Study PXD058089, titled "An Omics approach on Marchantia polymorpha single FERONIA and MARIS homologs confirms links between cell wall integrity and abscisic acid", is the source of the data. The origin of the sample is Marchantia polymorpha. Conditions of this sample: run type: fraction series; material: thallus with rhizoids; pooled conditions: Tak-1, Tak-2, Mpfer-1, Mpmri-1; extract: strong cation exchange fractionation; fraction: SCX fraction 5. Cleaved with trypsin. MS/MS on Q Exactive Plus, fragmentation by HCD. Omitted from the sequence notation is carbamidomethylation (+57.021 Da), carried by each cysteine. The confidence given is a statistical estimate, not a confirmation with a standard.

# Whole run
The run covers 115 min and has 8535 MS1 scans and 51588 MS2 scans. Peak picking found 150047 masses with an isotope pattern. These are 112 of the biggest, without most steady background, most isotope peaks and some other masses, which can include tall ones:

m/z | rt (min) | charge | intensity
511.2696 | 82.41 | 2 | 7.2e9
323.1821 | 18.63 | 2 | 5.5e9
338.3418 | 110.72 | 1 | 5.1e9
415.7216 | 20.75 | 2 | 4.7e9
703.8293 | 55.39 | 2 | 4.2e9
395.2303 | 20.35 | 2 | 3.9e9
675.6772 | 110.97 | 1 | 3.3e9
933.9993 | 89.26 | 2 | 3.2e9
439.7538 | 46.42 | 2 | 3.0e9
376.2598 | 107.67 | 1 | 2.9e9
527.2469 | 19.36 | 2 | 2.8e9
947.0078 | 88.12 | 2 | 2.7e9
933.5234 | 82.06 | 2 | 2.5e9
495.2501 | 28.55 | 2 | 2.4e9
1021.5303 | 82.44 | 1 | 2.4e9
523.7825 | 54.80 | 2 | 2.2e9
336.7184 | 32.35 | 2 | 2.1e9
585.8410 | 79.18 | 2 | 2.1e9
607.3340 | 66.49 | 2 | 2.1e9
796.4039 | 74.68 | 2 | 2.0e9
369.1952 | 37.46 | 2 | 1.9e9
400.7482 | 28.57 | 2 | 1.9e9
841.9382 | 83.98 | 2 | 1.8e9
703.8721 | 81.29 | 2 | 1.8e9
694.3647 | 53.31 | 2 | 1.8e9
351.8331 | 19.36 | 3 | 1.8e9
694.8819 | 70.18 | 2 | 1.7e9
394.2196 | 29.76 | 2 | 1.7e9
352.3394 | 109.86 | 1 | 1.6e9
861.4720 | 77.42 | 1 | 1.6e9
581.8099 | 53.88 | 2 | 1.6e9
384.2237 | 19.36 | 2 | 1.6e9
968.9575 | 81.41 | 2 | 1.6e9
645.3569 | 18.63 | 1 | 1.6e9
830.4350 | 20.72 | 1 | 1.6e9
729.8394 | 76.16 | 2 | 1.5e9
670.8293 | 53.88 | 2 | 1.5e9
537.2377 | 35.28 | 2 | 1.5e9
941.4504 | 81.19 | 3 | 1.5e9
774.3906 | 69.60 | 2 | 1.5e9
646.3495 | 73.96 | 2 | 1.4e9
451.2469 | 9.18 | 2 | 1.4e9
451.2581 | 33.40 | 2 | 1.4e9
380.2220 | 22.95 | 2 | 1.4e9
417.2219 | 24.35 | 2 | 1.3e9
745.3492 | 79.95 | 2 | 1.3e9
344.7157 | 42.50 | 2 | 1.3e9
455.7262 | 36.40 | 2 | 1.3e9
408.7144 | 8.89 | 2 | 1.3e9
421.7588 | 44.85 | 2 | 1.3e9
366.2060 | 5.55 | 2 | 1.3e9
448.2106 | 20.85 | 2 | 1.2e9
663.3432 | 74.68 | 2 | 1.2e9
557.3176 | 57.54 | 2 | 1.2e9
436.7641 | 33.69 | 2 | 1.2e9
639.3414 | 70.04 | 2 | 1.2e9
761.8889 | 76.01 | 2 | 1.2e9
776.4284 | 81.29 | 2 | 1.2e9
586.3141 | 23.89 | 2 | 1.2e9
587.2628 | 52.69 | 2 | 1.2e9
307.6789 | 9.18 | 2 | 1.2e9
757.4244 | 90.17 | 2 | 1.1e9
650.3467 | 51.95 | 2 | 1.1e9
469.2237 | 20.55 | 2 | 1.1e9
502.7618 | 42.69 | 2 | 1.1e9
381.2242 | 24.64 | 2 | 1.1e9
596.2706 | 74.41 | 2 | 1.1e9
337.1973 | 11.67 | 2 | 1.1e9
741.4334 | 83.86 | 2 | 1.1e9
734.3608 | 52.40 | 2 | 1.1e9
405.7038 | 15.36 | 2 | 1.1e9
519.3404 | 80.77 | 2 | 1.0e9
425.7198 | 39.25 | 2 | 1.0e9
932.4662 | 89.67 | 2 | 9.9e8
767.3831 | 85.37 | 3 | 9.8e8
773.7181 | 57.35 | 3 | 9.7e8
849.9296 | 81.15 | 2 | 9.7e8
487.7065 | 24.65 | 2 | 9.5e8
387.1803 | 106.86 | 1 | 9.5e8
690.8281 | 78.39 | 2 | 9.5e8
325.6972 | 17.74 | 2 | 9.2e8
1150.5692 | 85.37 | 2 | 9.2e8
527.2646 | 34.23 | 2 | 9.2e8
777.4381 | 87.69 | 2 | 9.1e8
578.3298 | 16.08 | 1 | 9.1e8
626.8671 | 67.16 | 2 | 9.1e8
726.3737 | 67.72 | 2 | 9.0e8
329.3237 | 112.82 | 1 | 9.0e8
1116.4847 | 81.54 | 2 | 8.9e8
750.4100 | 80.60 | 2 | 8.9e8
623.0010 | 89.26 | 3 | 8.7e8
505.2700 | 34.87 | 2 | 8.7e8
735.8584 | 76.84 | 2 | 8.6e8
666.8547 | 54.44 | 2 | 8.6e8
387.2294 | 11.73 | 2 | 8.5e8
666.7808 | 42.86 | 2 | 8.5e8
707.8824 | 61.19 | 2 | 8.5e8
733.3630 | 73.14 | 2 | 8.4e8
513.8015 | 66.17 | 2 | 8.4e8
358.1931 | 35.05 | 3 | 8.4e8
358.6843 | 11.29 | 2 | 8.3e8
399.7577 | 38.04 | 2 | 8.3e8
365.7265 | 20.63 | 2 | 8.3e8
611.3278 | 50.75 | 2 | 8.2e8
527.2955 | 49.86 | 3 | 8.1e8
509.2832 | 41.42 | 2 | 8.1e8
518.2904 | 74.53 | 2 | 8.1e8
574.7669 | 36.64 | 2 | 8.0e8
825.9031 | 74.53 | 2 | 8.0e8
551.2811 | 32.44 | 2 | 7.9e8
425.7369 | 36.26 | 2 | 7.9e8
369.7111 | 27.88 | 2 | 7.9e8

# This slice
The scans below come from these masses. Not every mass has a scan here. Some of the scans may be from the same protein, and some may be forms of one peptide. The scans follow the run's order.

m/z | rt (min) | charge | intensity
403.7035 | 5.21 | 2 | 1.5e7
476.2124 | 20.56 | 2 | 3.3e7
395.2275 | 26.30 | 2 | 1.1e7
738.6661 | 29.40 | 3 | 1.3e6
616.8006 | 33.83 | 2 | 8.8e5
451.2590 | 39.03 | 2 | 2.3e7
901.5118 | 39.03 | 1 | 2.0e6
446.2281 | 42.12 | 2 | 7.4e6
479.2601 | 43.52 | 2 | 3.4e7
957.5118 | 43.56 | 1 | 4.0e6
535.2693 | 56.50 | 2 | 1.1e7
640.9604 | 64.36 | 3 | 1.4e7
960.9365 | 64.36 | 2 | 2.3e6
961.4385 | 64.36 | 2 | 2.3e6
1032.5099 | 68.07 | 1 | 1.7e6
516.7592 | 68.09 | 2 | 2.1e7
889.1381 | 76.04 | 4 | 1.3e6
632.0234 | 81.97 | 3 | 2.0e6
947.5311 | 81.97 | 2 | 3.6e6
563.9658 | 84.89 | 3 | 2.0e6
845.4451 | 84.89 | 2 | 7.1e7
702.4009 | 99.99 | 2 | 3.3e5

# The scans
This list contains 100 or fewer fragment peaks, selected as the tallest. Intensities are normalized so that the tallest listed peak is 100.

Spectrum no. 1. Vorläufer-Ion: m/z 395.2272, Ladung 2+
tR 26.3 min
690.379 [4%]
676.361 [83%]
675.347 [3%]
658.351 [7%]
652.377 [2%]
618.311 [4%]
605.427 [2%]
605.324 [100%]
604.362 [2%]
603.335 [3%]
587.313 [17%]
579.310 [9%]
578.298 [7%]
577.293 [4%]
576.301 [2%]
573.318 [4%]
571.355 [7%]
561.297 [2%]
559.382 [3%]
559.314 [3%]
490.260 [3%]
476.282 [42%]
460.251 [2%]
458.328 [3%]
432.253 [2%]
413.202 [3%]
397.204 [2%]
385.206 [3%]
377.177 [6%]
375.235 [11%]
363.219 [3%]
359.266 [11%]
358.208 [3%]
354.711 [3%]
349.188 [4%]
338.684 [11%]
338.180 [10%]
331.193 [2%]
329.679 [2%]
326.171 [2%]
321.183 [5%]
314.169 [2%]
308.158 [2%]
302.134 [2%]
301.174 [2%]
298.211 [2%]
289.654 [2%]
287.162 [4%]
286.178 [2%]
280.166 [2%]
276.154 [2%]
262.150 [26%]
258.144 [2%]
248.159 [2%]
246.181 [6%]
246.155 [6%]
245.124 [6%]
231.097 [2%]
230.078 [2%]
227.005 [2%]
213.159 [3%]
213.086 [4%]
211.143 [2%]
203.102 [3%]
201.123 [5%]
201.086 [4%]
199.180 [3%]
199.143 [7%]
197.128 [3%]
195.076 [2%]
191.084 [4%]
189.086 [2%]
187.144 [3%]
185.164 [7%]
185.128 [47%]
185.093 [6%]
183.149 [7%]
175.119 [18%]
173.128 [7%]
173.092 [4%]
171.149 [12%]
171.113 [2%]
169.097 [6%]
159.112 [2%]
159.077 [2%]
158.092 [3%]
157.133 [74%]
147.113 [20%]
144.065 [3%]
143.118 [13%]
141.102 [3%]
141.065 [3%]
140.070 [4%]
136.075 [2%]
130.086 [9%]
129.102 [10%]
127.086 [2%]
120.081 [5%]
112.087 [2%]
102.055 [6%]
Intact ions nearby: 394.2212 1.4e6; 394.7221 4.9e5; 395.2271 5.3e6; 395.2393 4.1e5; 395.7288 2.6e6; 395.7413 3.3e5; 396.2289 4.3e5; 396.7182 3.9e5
Ions assigned:
- 175.119: y1
- 262.150: y2
- 375.235: y3
- 476.282: y4
- 605.324: y5
- 676.361: y6
- 338.684: y6++
- 185.128: b2
- 314.169: b3
- 158.092: y1-NH3
- 245.124: y2-NH3
- 358.208: y3-NH3
- 587.313: y5-H2O
- 658.351: y6-H2O
- 329.679: y6-H2O++
- 397.204: b4-H2O
- 157.133: a2
- 286.178: a3
- 173.092: internal-AE-CO
- 173.128: internal-LS-CO
- 201.086: internal-AE
- 201.123: internal-LS
- 203.102: internal-ET-CO
- 213.086: internal-ET-H2O
- 231.097: internal-ET
- 302.134: internal-AET
- 102.055: E immonium
- 112.087: R-NH3 immonium
Candidates, best first:
* LAETLSR: 99%
From: Protein-serine/threonine kinase (Mp_3g24810, A0AAF6B4G9)

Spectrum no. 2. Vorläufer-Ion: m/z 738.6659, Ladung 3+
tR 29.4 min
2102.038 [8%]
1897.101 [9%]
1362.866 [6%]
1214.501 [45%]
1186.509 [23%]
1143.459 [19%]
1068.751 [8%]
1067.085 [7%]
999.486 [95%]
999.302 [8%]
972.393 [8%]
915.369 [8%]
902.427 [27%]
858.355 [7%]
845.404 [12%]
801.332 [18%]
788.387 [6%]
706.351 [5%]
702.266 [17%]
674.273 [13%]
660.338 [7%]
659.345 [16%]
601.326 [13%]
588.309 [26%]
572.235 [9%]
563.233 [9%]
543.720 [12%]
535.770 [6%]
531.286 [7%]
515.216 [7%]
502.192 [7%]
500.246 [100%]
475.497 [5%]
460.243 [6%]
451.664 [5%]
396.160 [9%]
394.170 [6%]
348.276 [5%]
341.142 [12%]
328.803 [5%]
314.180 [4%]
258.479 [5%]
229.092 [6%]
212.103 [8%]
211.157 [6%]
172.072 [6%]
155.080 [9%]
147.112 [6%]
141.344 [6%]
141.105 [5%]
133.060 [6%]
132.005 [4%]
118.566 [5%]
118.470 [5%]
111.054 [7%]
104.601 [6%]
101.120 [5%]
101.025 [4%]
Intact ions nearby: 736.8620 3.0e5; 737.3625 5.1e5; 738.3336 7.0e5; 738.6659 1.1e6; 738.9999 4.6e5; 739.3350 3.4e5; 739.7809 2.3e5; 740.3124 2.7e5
Ions assigned:
- 147.112: y1
- 460.243: y6
- 531.286: y7
- 588.309: y8
- 659.345: y9
- 788.387: y10
- 845.404: y11
- 902.427: y12
- 999.486: y13
- 500.246: y13++
- 535.770: y14++
- 502.192: b4
- 702.266: b6
- 801.332: b7
- 858.355: b8
- 915.369: b9
- 972.393: b10
- 515.216: b11++
- 543.720: b12++
- 1143.459: b13
- 572.235: b13++
- 1214.501: b14
- 314.180: y4-H2O
- 563.233: b13-H2O++
- 674.273: a6
- 1186.509: a14
- 155.080: internal-PG
- 172.072: internal-GGG
- 212.103: internal-PGG
- 229.092: internal-GGGG
- 341.142: internal-PGGE
Candidates, best first:
* DRDDAEVGGGGGGAPGGEAGAGAGGAK picked at isotope +1: 99%
From: Ubiquitinyl hydrolase 1 (AXG93_3911s1140, A0A176W4H3)

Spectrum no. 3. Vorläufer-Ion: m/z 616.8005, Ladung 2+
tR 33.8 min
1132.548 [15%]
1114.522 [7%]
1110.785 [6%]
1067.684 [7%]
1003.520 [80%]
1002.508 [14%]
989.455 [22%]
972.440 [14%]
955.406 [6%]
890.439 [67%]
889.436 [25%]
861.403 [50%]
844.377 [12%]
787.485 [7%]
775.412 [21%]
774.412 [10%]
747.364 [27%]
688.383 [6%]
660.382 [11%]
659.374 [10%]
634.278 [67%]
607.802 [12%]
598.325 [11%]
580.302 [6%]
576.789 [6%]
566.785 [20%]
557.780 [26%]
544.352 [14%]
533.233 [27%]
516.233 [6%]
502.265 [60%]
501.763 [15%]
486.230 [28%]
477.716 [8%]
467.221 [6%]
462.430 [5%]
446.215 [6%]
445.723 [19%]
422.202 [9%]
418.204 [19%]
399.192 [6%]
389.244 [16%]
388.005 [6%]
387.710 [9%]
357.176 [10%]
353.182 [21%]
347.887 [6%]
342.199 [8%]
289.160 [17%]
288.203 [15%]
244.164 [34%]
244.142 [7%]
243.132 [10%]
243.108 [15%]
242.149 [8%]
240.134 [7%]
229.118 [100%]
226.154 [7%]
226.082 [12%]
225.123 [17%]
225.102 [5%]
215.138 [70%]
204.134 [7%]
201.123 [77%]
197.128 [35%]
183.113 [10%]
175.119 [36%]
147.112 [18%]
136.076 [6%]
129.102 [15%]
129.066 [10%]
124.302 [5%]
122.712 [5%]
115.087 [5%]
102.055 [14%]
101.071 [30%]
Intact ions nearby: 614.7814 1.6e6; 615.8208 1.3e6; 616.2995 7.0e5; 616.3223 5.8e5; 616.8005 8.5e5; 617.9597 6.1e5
Ions assigned:
- 175.119: y1
- 289.160: y2
- 418.204: y3
- 533.233: y4
- 634.278: y5
- 747.364: y6
- 861.403: y7
- 989.455: y8
- 243.132: b2
- 598.325: b5
- 844.377: y7-NH3
- 422.202: y7-H2O++
- 972.440: y8-NH3
- 486.230: y8-H2O++
- 225.123: b2-H2O
- 353.182: b3-H2O
- 467.221: b4-H2O
- 580.302: b5-H2O
- 102.055: a1
- 215.138: a2
- 101.071: Q immonium
Candidates, best first:
* EIQNLTDENR picked at isotope +1: 99%
From: Protein-serine/threonine kinase (Mp_3g24810, A0AAF6B4G9)

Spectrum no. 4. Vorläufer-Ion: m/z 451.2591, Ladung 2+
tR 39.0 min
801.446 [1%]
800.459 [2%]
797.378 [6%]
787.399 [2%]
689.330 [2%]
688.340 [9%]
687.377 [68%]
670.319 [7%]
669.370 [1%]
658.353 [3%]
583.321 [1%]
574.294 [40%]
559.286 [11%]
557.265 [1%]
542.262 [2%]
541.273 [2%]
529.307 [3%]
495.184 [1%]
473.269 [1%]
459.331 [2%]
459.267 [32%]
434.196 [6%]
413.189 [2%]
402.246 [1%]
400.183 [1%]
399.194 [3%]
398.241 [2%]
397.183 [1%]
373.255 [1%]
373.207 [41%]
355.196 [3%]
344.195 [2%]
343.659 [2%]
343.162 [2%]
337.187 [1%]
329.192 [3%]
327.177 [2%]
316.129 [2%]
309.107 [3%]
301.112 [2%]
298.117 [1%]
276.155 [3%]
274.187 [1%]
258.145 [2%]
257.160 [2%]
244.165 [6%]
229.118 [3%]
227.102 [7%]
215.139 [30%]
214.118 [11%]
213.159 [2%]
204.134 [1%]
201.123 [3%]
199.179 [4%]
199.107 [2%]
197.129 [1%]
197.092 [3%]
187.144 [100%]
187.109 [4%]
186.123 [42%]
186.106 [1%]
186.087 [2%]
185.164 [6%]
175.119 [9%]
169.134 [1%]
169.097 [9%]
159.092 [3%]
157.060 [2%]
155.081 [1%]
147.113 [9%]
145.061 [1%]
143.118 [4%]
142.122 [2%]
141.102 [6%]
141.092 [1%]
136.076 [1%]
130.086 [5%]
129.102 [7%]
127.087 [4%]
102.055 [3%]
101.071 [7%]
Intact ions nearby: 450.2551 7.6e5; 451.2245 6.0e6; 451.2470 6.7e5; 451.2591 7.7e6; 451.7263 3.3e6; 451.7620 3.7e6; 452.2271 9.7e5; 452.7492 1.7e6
Ions assigned:
- 175.119: y1
- 274.187: y2
- 402.246: y3
- 459.267: y4
- 574.294: y5
- 687.377: y6
- 344.195: y6++
- 800.459: y7
- 215.139: b2
- 257.160: y2-NH3
- 557.265: y5-NH3
- 669.370: y6-H2O
- 197.129: b2-H2O
- 187.144: a2
- 186.087: internal-GQ
- 201.123: internal-ID-CO
- 229.118: internal-ID
- 301.112: internal-DGQ
- 400.183: internal-DGQV
- 101.071: Q immonium
Candidates, best first:
* TLIDGQVR: 99%
From: Peroxidase (AXG93_2550s1330, A0A176VP94)
Probably mixed in: NVEWPEK, 2+, precursor 451.22. Ions: y1 147.113, b2 214.118, y2 276.155, b3 343.162, y3 373.207, y4 559.286, y6 787.399

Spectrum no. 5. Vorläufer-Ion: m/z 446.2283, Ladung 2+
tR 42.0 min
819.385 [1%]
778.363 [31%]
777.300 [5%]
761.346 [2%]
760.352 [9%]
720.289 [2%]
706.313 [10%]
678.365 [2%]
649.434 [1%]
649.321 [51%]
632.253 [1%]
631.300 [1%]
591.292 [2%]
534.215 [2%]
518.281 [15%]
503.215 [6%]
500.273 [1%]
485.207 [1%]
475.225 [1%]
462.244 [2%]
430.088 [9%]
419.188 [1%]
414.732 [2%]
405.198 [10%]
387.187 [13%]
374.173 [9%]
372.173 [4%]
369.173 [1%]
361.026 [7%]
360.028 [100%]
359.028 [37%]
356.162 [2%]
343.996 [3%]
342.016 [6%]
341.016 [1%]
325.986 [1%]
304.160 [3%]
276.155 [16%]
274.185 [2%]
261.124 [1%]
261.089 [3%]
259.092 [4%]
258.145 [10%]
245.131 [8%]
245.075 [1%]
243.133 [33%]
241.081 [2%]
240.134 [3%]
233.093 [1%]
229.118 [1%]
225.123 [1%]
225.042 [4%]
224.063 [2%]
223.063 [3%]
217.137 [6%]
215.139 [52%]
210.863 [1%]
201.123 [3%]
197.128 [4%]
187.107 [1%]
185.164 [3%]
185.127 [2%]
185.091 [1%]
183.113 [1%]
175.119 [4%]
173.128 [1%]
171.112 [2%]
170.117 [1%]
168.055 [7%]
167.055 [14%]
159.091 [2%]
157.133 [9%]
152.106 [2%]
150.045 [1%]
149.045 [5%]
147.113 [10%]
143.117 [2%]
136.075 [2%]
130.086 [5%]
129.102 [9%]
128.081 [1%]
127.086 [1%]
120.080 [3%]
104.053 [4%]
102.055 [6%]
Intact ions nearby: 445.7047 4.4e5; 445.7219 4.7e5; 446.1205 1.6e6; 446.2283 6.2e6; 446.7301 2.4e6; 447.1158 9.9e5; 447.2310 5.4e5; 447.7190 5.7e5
Ions assigned:
- 147.113: y1
- 276.155: y2
- 405.198: y3
- 518.281: y4
- 649.321: y5
- 778.363: y6
- 243.133: b2
- 374.173: b3
- 129.102: y1-H2O
- 130.086: y1-NH3
- 258.145: y2-H2O
- 387.187: y3-H2O
- 500.273: y4-H2O
- 760.352: y6-H2O
- 225.123: b2-H2O
- 356.162: b3-H2O
- 215.139: a2
- 217.137: internal-ML-CO
- 233.093: internal-EM-CO
- 241.081: internal-EE-H2O
- 245.131: internal-ML
- 259.092: internal-EE
- 261.089: internal-EM
- 372.173: internal-LEE
- 503.215: internal-EMLE
- 102.055: E immonium
- 104.053: M immonium
Candidates, best first:
* LEMLEEK: 99%
From: Fungal lipase-type domain-containing protein (AXG93_2507s1080, A0A176W815)

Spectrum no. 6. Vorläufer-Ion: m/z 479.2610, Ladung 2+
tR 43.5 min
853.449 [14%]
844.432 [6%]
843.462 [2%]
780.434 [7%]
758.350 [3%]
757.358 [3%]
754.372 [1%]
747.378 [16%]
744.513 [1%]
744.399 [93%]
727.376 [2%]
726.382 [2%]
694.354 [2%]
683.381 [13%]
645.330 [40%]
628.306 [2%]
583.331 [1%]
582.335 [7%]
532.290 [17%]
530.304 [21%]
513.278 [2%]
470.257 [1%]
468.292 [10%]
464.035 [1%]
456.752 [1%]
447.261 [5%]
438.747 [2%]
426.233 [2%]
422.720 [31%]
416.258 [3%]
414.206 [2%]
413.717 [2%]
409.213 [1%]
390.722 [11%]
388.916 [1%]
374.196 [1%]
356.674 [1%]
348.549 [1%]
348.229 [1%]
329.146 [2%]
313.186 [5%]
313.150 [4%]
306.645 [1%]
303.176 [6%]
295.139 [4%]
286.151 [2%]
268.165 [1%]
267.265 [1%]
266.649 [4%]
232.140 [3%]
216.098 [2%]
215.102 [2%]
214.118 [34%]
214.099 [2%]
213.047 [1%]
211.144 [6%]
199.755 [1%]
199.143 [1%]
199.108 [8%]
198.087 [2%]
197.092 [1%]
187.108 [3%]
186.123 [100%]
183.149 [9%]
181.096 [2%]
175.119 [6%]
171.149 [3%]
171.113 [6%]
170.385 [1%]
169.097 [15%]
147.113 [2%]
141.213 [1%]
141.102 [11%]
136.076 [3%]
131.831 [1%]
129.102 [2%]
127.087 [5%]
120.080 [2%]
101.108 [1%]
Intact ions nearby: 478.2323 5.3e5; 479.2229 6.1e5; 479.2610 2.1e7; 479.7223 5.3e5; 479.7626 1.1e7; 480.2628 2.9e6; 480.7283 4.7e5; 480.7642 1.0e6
Ions assigned:
- 175.119: y1
- 232.140: y2
- 303.176: y3
- 416.258: y4
- 530.304: y5
- 645.330: y6
- 744.399: y7
- 843.462: y8
- 214.118: b2
- 313.186: b3
- 726.382: b7
- 286.151: y3-NH3
- 513.278: y5-NH3
- 628.306: y6-NH3
- 727.376: y7-NH3
- 197.092: b2-NH3
- 186.123: a2
- 470.257: parent-H2O++
- 171.149: internal-VV-CO
- 187.108: internal-VD-CO
- 199.143: internal-VV
- 215.102: internal-VD
- 329.146: internal-VDN
Candidates, best first:
* NVVDNLAGR: 99%
From: Peroxidase (AXG93_2550s1330, A0A176VP94)

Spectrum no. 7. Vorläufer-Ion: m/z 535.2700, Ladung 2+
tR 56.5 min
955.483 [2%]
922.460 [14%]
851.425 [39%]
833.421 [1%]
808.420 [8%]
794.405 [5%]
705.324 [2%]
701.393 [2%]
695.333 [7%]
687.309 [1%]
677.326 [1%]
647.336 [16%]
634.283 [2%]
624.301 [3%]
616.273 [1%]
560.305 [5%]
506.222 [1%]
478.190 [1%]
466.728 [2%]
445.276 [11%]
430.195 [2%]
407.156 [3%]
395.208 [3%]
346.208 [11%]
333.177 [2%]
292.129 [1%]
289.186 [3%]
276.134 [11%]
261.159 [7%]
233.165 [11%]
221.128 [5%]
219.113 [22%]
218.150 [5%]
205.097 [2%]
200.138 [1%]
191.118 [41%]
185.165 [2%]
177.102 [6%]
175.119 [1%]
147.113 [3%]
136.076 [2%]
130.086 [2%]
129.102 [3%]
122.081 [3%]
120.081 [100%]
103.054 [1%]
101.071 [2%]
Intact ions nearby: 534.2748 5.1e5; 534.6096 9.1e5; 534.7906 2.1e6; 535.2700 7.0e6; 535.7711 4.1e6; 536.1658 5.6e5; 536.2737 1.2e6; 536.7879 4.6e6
Ions assigned:
- 147.113: y1
- 218.150: y2
- 289.186: y3
- 346.208: y4
- 445.276: y5
- 560.305: y6
- 647.336: y7
- 794.405: y8
- 851.425: y9
- 922.460: y10
- 219.113: b2
- 276.134: b3
- 129.102: y1-H2O
- 130.086: y1-NH3
- 200.138: y2-H2O
- 833.421: y9-H2O
- 191.118: a2
- 177.102: internal-GF-CO
- 205.097: internal-GF
- 292.129: internal-GFS
- 407.156: internal-GFSD
- 120.081: F immonium
Candidates, best first:
* FAGFSDVGAAK: 99%
From: Dienelactone hydrolase domain-containing protein (AXG93_1130s1530, A0A176VGA9)

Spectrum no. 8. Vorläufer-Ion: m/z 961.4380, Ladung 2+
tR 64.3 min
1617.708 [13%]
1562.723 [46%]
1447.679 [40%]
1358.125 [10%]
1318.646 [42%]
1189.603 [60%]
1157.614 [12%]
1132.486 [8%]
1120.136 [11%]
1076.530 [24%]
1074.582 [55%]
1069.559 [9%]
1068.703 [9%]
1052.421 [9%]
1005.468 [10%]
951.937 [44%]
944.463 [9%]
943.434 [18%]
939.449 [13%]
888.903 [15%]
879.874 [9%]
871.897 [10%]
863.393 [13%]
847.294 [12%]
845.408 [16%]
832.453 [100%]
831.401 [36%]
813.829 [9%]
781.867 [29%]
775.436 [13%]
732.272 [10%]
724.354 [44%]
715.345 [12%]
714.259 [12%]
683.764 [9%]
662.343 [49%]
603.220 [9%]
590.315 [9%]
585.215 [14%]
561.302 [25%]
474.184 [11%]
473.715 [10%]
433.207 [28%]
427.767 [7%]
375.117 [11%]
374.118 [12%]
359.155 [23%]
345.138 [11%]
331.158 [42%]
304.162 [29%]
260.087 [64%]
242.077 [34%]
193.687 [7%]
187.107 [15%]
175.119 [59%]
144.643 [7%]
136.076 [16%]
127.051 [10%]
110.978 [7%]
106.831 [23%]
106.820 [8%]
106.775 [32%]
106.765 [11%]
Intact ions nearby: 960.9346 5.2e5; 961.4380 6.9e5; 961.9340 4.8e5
Ions assigned:
- 175.119: y1
- 304.162: y2
- 433.207: y3
- 561.302: y4
- 662.343: y5
- 775.436: y6
- 832.453: y7
- 1074.582: y9
- 1189.603: y10
- 1318.646: y11
- 1447.679: y12
- 724.354: y12++
- 1562.723: y13
- 781.867: y13++
- 831.401: y14++
- 888.903: y15++
- 260.087: b3
- 359.155: b4
- 474.184: b5
- 603.220: b6
- 732.272: b7
- 847.294: b8
- 1617.708: b15
- 944.463: y8-NH3
- 715.345: y12-H2O++
- 127.051: b2-H2O
- 242.077: b3-H2O
- 585.215: b6-H2O
- 714.259: b7-H2O
- 951.937: parent-H2O++
- 374.118: internal-DEE
Candidates, best first:
* GSDVDEEDLEGLTKEER picked at isotope +1: 99%
From: Fungal lipase-type domain-containing protein (AXG93_2507s1080, A0A176W815)

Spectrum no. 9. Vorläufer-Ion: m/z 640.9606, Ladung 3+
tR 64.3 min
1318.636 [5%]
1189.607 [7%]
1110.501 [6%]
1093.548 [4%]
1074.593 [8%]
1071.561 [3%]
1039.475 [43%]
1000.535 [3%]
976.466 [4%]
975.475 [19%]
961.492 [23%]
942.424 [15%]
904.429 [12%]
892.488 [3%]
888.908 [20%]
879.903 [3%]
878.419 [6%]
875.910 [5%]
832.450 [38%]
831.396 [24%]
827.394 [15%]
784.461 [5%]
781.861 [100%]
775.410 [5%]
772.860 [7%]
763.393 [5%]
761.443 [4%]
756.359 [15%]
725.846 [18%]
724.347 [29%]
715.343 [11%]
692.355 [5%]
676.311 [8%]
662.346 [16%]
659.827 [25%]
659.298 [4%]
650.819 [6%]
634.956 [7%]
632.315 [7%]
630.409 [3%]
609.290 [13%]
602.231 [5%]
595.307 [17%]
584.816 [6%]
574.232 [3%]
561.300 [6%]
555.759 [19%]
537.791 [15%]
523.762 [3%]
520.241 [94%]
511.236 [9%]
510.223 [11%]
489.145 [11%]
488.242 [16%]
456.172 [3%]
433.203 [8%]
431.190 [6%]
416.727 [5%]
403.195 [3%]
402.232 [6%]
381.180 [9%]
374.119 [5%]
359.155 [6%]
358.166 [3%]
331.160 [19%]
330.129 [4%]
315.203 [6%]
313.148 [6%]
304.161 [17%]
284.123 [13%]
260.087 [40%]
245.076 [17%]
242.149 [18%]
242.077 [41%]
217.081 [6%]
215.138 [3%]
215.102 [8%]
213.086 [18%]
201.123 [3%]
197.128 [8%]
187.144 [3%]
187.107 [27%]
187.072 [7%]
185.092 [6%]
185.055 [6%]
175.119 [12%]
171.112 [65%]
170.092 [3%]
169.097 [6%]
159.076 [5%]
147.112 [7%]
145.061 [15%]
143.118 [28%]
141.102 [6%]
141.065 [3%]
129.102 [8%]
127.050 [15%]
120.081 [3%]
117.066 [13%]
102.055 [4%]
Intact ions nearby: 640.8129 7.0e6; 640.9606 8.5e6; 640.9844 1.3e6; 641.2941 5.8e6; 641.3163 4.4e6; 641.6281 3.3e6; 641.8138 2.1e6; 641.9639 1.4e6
Ions assigned:
- 175.119: y1
- 304.161: y2
- 433.203: y3
- 561.300: y4
- 662.346: y5
- 832.450: y7
- 416.727: y7++
- 961.492: y8
- 537.791: y9++
- 1189.607: y10
- 595.307: y10++
- 1318.636: y11
- 659.827: y11++
- 724.347: y12++
- 781.861: y13++
- 831.396: y14++
- 888.908: y15++
- 145.061: b2
- 260.087: b3
- 359.155: b4
- 650.819: y11-H2O++
- 715.343: y12-H2O++
- 772.860: y13-H2O++
- 879.903: y15-H2O++
- 127.050: b2-H2O
- 242.077: b3-H2O
- 456.172: b5-H2O
- 117.066: a2
- 331.160: a4
- 634.956: parent-H2O+++
- 159.076: internal-EG-CO
- 187.072: internal-EG
- 187.107: internal-DV-CO
- 187.144: internal-LT-CO
- 197.128: internal-LT-H2O
- 215.102: internal-DV
- 215.138: internal-LT
- 217.081: internal-DE-CO
- 245.076: internal-DE
- 330.129: internal-DVD
- 374.119: internal-DEE
- 489.145: internal-DEED
- 102.055: E immonium
Candidates, best first:
* GSDVDEEDLEGLTKEER: 99%
From: Fungal lipase-type domain-containing protein (AXG93_2507s1080, A0A176W815)
Probably mixed in: GLAPDAFVESM[+15.9949]K, 2+, precursor 640.81. Ions: y1 147.112, b2 171.112, b3 242.149, y3 381.180, y4 510.223, y5 609.290, y6 756.359, y7 827.394, y8 942.424, y9 1039.475

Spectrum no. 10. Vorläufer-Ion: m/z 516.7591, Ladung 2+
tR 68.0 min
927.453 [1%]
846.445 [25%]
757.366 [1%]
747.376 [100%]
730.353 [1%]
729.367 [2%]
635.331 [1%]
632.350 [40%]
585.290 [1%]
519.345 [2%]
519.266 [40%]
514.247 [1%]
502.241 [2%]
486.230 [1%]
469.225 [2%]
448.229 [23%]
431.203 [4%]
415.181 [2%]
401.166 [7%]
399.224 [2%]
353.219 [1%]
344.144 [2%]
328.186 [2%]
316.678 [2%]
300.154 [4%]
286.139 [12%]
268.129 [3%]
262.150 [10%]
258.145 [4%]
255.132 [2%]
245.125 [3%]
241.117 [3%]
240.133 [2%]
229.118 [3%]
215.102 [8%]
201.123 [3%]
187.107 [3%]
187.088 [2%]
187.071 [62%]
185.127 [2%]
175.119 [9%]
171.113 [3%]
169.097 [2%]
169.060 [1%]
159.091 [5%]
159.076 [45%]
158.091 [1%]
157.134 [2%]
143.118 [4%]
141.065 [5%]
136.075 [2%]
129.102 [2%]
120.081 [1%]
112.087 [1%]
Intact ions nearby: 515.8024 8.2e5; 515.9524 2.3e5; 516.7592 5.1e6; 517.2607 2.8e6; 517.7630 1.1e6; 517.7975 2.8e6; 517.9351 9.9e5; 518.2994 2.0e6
Ions assigned:
- 175.119: y1
- 262.150: y2
- 448.229: y3
- 519.266: y4
- 632.350: y5
- 316.678: y5++
- 747.376: y6
- 846.445: y7
- 187.071: b2
- 286.139: b3
- 401.166: b4
- 514.247: b5
- 585.290: b6
- 158.091: y1-NH3
- 245.125: y2-NH3
- 431.203: y3-NH3
- 502.241: y4-NH3
- 729.367: y6-H2O
- 730.353: y6-NH3
- 169.060: b2-H2O
- 268.129: b3-H2O
- 159.076: a2
- 258.145: a3
- 143.118: internal-AV-CO
- 157.134: internal-LA-CO
- 171.113: internal-AV
- 185.127: internal-LA
- 187.107: internal-VD-CO
- 201.123: internal-DL-CO
- 215.102: internal-VD
- 229.118: internal-DL
- 300.154: internal-DLA
- 328.186: internal-VDL
- 399.224: internal-AVDL
- 112.087: R-NH3 immonium
- 159.091: W immonium
Candidates, best first:
* DAVDLAWSR: 99%
From: Dienelactone hydrolase domain-containing protein (AXG93_1130s1530, A0A176VGA9)

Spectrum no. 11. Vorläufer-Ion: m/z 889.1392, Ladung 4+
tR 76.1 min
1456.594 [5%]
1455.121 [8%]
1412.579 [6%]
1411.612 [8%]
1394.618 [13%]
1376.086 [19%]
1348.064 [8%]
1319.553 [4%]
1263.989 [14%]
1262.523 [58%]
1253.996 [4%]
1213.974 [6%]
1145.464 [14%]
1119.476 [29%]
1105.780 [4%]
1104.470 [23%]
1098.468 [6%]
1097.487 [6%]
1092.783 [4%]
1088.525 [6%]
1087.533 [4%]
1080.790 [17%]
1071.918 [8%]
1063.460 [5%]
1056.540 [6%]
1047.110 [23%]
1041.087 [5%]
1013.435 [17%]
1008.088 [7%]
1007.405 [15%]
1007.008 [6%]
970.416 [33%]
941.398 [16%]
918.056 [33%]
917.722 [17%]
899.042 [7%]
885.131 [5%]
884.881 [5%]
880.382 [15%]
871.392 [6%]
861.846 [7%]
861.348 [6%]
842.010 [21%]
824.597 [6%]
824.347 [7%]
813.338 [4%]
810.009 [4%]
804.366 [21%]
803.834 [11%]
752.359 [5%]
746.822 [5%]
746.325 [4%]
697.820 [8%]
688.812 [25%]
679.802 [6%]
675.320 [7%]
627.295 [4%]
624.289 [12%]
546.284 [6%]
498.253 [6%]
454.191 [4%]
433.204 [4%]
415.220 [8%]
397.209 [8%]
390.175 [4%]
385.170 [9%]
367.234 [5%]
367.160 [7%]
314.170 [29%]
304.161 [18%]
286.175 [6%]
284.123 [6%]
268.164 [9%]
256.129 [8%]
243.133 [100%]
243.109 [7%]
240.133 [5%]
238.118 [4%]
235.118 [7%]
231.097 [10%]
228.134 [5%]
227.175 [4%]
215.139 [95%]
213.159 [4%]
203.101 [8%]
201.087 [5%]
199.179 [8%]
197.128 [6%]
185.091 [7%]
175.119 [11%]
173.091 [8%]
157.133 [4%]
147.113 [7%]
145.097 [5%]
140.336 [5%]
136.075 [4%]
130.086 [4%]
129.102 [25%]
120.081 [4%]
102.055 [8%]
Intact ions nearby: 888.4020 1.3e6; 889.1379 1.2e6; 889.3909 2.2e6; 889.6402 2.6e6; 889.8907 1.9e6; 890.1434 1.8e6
Ions assigned:
- 175.119: y1
- 304.161: y2
- 433.204: y3
- 546.284: y4
- 675.320: y5
- 804.366: y6
- 1119.476: y9
- 624.289: y10++
- 688.812: y11++
- 746.325: y12++
- 803.834: y13++
- 861.348: y14++
- 1007.405: y16++
- 1071.918: y17++
- 1145.464: y18++
- 1213.974: y19++
- 1262.523: y20++
- 842.010: y20+++
- 1376.086: y23++
- 917.722: y23+++
- 1411.612: y24++
- 941.398: y24+++
- 1455.121: y25++
- 970.416: y25+++
- 1013.435: y26+++
- 1047.110: y27+++
- 1080.790: y28+++
- 1104.470: y29+++
- 243.133: b2
- 314.170: b3
- 415.220: b4
- 679.802: y11-H2O++
- 1253.996: y20-NH3++
- 397.209: b4-H2O
- 498.253: b5-H2O
- 627.295: b6-H2O
- 215.139: a2
- 286.175: a3
- 884.881: parent-NH3++++
- 145.097: internal-AT-CO
- 173.091: internal-AT
- 185.091: internal-TT-H2O
- 201.087: internal-EA
- 203.101: internal-TT
- 228.134: internal-GGL
- 231.097: internal-TE
- 235.118: internal-PH
- 268.164: internal-GLP
- 102.055: E immonium
- 120.081: F immonium
- 136.075: Y immonium
- 746.822: y12++ M+1
- 861.846: y14++ M+1
- 885.131: parent-NH3++++ M+1
- 918.056: y23+++ M+1
Candidates, best first:
* LEATTESAGGLPHFEYEDDDEKAEDEELEER: 99%
From: Ubiquitinyl hydrolase 1 (AXG93_3911s1140, A0A176W4H3)

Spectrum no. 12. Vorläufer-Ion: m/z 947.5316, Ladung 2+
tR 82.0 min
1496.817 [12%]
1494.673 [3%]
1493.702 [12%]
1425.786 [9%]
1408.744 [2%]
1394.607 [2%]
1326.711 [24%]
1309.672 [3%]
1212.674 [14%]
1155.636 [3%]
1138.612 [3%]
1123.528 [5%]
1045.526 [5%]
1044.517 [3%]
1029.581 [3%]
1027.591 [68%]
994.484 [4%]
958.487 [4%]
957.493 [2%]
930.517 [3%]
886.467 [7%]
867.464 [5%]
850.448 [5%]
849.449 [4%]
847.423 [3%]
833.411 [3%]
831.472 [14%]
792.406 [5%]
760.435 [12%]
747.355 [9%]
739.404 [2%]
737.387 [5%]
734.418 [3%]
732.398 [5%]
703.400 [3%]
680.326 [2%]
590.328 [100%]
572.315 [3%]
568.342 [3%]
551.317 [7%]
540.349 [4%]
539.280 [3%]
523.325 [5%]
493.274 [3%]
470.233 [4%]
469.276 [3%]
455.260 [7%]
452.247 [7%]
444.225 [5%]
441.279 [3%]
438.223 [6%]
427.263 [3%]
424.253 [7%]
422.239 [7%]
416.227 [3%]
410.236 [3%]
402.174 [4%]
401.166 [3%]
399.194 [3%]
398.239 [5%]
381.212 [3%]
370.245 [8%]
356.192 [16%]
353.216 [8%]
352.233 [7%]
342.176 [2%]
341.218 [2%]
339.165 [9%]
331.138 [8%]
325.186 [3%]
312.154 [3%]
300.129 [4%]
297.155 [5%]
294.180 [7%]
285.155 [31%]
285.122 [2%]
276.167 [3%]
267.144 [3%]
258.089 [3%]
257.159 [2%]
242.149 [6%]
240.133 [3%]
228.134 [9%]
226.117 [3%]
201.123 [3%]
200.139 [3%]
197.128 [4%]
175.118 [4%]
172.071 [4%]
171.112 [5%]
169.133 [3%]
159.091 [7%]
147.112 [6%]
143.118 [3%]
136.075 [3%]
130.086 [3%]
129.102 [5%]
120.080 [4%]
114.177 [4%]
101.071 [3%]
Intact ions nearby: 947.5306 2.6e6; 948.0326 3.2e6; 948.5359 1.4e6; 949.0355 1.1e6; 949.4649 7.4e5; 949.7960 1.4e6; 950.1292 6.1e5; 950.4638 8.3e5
Ions assigned:
- 147.112: y1
- 294.180: y2
- 422.239: y4
- 493.274: y5
- 590.328: y6
- 760.435: y8
- 831.472: y9
- 1027.591: y11
- 1155.636: y12
- 1212.674: y13
- 1326.711: y14
- 1425.786: y15
- 1496.817: y16
- 228.134: b2
- 285.155: b3
- 398.239: b4
- 469.276: b5
- 568.342: b6
- 739.404: b8
- 867.464: b9
- 129.102: y1-H2O
- 130.086: y1-NH3
- 1138.612: y12-NH3
- 1309.672: y14-NH3
- 1408.744: y15-NH3
- 267.144: b3-H2O
- 381.212: b4-NH3
- 452.247: b5-NH3
- 551.317: b6-NH3
- 849.449: b9-H2O
- 850.448: b9-NH3
- 200.139: a2
- 257.159: a3
- 370.245: a4
- 441.279: a5
- 540.349: a6
- 143.118: internal-GI-CO
- 169.133: internal-PV-CO
- 171.112: internal-GI
- 172.071: internal-NG
- 197.128: internal-PV
- 226.117: internal-QP
- 242.149: internal-GIA
- 297.155: internal-PAGA
- 300.129: internal-NGQ
- 325.186: internal-QPV
- 341.218: internal-GIAV
- 342.176: internal-AVNG
- 356.192: internal-NGIA
- 399.194: internal-VNGQ
- 444.225: internal-PAGAF
- 101.071: Q immonium
- 120.080: F immonium
Candidates, best first:
* LNGIAVNGQPVAGIPAGAFK: 99%
From: Peptidase A1 domain-containing protein (AXG93_1748s1190, A0A176VK84)
Probably mixed in: SGWAPCIEFDTQGAVTR, 2+, precursor 947.94. Ions: y1 175.118, y2 276.167, b3 331.138, b4 402.174, y7 732.398, y8 847.423, y10 1123.528, y13 1493.702

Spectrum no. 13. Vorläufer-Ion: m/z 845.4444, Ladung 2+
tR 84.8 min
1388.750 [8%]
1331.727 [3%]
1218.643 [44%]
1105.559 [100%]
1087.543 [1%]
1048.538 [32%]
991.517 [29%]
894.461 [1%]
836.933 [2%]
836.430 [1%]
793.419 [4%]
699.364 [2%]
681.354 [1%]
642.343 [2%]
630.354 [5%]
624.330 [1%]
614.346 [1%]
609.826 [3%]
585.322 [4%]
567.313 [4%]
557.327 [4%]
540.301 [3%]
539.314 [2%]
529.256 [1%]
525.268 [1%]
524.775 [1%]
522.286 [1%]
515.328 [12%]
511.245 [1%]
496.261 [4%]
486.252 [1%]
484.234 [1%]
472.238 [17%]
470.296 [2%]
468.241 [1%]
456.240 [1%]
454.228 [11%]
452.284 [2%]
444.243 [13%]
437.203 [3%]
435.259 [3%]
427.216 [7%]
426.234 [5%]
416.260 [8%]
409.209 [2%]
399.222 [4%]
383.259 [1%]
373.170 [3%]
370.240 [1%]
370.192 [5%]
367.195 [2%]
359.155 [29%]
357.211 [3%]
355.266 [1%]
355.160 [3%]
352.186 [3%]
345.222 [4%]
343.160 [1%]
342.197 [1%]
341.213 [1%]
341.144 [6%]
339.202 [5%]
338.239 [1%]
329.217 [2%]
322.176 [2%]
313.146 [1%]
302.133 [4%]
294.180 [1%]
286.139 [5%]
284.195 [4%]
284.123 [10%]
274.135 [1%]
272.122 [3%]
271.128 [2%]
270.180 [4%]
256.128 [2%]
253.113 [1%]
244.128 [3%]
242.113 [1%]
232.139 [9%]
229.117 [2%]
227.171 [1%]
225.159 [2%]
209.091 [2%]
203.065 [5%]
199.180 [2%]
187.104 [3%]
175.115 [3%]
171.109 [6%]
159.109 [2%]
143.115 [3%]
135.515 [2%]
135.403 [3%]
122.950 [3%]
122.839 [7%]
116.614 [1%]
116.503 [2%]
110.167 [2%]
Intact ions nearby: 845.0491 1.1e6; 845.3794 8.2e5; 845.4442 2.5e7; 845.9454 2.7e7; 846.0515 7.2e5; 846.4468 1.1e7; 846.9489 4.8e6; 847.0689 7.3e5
Ions assigned:
- 232.139: y2
- 345.222: y3
- 416.260: y4
- 515.328: y5
- 630.354: y6
- 793.419: y7
- 894.461: y8
- 991.517: y9
- 496.261: y9++
- 1048.538: y10
- 524.775: y10++
- 1105.559: y11
- 1218.643: y12
- 609.826: y12++
- 1331.727: y13
- 1388.750: y14
- 203.065: b2
- 302.133: b3
- 359.155: b4
- 472.238: b5
- 585.322: b6
- 642.343: b7
- 699.364: b8
- 1087.543: y11-H2O
- 284.123: b3-H2O
- 341.144: b4-H2O
- 454.228: b5-H2O
- 567.313: b6-H2O
- 624.330: b7-H2O
- 681.354: b8-H2O
- 274.135: a3
- 444.243: a5
- 557.327: a6
- 614.346: a7
- 836.430: parent-H2O++
- 836.933: parent-NH3++
- 244.128: internal-SVG
- 256.128: internal-GPT
- 270.180: internal-VGL
- 284.195: internal-GLL
- 286.139: internal-DVA
- 357.211: internal-SVGL
- 399.222: internal-DVAL
Candidates, best first:
* DSVGLLGGPTYDVALGR: 99%
From: Peroxidase (AXG93_2550s1330, A0A176VP94)

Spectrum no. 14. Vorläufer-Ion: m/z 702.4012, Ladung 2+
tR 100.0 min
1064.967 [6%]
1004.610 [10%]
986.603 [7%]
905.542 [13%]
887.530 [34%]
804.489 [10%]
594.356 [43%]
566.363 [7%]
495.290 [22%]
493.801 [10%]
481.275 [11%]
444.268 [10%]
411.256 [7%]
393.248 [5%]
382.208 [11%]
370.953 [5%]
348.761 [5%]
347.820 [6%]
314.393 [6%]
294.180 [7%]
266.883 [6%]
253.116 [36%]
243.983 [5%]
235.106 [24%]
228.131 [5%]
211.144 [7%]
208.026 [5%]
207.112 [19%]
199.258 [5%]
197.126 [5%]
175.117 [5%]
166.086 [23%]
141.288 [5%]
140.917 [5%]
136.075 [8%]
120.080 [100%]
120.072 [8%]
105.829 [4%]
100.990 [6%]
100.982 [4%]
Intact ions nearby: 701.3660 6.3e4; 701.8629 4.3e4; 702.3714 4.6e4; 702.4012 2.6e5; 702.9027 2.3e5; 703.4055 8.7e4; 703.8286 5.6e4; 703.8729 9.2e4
Ions assigned:
- 166.086: y1
- 253.116: y2
- 197.126: b2
- 481.275: b5
- 594.356: b6
- 804.489: b8
- 905.542: b9
- 1004.610: b10
- 235.106: y2-H2O
- 887.530: b9-H2O
- 986.603: b10-H2O
- 566.363: a6
- 211.144: internal-IP
- 382.208: internal-PVNA
- 411.256: internal-PLTV
- 495.290: internal-PVNAI
- 120.080: F immonium
Candidates, best first:
* VPVNAIPLTVFSF: 99%
From: Fungal lipase-type domain-containing protein (AXG93_2507s1080, A0A176W815)

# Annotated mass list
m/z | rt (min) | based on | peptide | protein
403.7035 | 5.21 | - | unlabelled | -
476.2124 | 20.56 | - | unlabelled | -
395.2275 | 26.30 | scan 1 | LAETLSR | Protein-serine/threonine kinase (A0AAF6B4G9)
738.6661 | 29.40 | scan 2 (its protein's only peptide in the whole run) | DRDDAEVGGGGGGAPGGEAGAGAGGAK picked at isotope +1 | Ubiquitinyl hydrolase 1 (A0A176W4H3) (rests on one peptide)
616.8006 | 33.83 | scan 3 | EIQNLTDENR picked at isotope +1 | Protein-serine/threonine kinase (A0AAF6B4G9)
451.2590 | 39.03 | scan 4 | TLIDGQVR | Peroxidase (A0A176VP94)
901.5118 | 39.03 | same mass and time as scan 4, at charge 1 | TLIDGQVR | Peroxidase (A0A176VP94)
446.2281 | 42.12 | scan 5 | LEMLEEK | Fungal lipase-type domain-containing protein (A0A176W815)
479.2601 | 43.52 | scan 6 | NVVDNLAGR | Peroxidase (A0A176VP94)
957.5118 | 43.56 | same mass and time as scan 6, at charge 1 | NVVDNLAGR | Peroxidase (A0A176VP94)
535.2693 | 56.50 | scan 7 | FAGFSDVGAAK | Dienelactone hydrolase domain-containing protein (A0A176VGA9)
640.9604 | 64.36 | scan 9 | GSDVDEEDLEGLTKEER | Fungal lipase-type domain-containing protein (A0A176W815)
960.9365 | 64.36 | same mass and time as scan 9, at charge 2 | GSDVDEEDLEGLTKEER | Fungal lipase-type domain-containing protein (A0A176W815)
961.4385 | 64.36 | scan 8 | GSDVDEEDLEGLTKEER picked at isotope +1 | Fungal lipase-type domain-containing protein (A0A176W815)
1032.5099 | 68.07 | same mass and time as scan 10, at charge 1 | DAVDLAWSR | Dienelactone hydrolase domain-containing protein (A0A176VGA9)
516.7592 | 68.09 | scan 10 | DAVDLAWSR | Dienelactone hydrolase domain-containing protein (A0A176VGA9)
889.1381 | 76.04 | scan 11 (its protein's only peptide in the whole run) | LEATTESAGGLPHFEYEDDDEKAEDEELEER | Ubiquitinyl hydrolase 1 (A0A176W4H3) (rests on one peptide)
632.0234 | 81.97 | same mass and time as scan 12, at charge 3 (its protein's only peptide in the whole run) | LNGIAVNGQPVAGIPAGAFK | Peptidase A1 domain-containing protein (A0A176VK84) (rests on one peptide)
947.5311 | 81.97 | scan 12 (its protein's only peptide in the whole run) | LNGIAVNGQPVAGIPAGAFK | Peptidase A1 domain-containing protein (A0A176VK84) (rests on one peptide)
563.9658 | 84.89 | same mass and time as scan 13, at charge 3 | DSVGLLGGPTYDVALGR | Peroxidase (A0A176VP94)
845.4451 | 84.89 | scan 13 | DSVGLLGGPTYDVALGR | Peroxidase (A0A176VP94)
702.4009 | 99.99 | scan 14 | VPVNAIPLTVFSF | Fungal lipase-type domain-containing protein (A0A176W815)

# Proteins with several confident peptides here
- Scans 1 and 3: 2 peptides of Protein-serine/threonine kinase (Mp_3g24810, A0AAF6B4G9). These scans cover residues 14-20 and 108-117 of its 377 residues.
- Scans 2 and 11: 2 peptides of Ubiquitinyl hydrolase 1 (AXG93_3911s1140, A0A176W4H3). These scans cover residues 1329-1355 and 1359-1389 of its 1858 residues.
- Scans 4, 6 and 13: 3 peptides of Peroxidase (AXG93_2550s1330, A0A176VP94). These scans cover residues 139-155, 285-293 and 319-326 of its 333 residues.
- Scans 5, 8, 9 and 14: 3 peptides of Fungal lipase-type domain-containing protein (AXG93_2507s1080, A0A176W815). These scans cover residues 164-180, 472-484 and 527-533 of its 666 residues.
- Scans 7 and 10: 2 peptides of Dienelactone hydrolase domain-containing protein (AXG93_1130s1530, A0A176VGA9). These scans cover residues 216-226 and 273-281 of its 292 residues.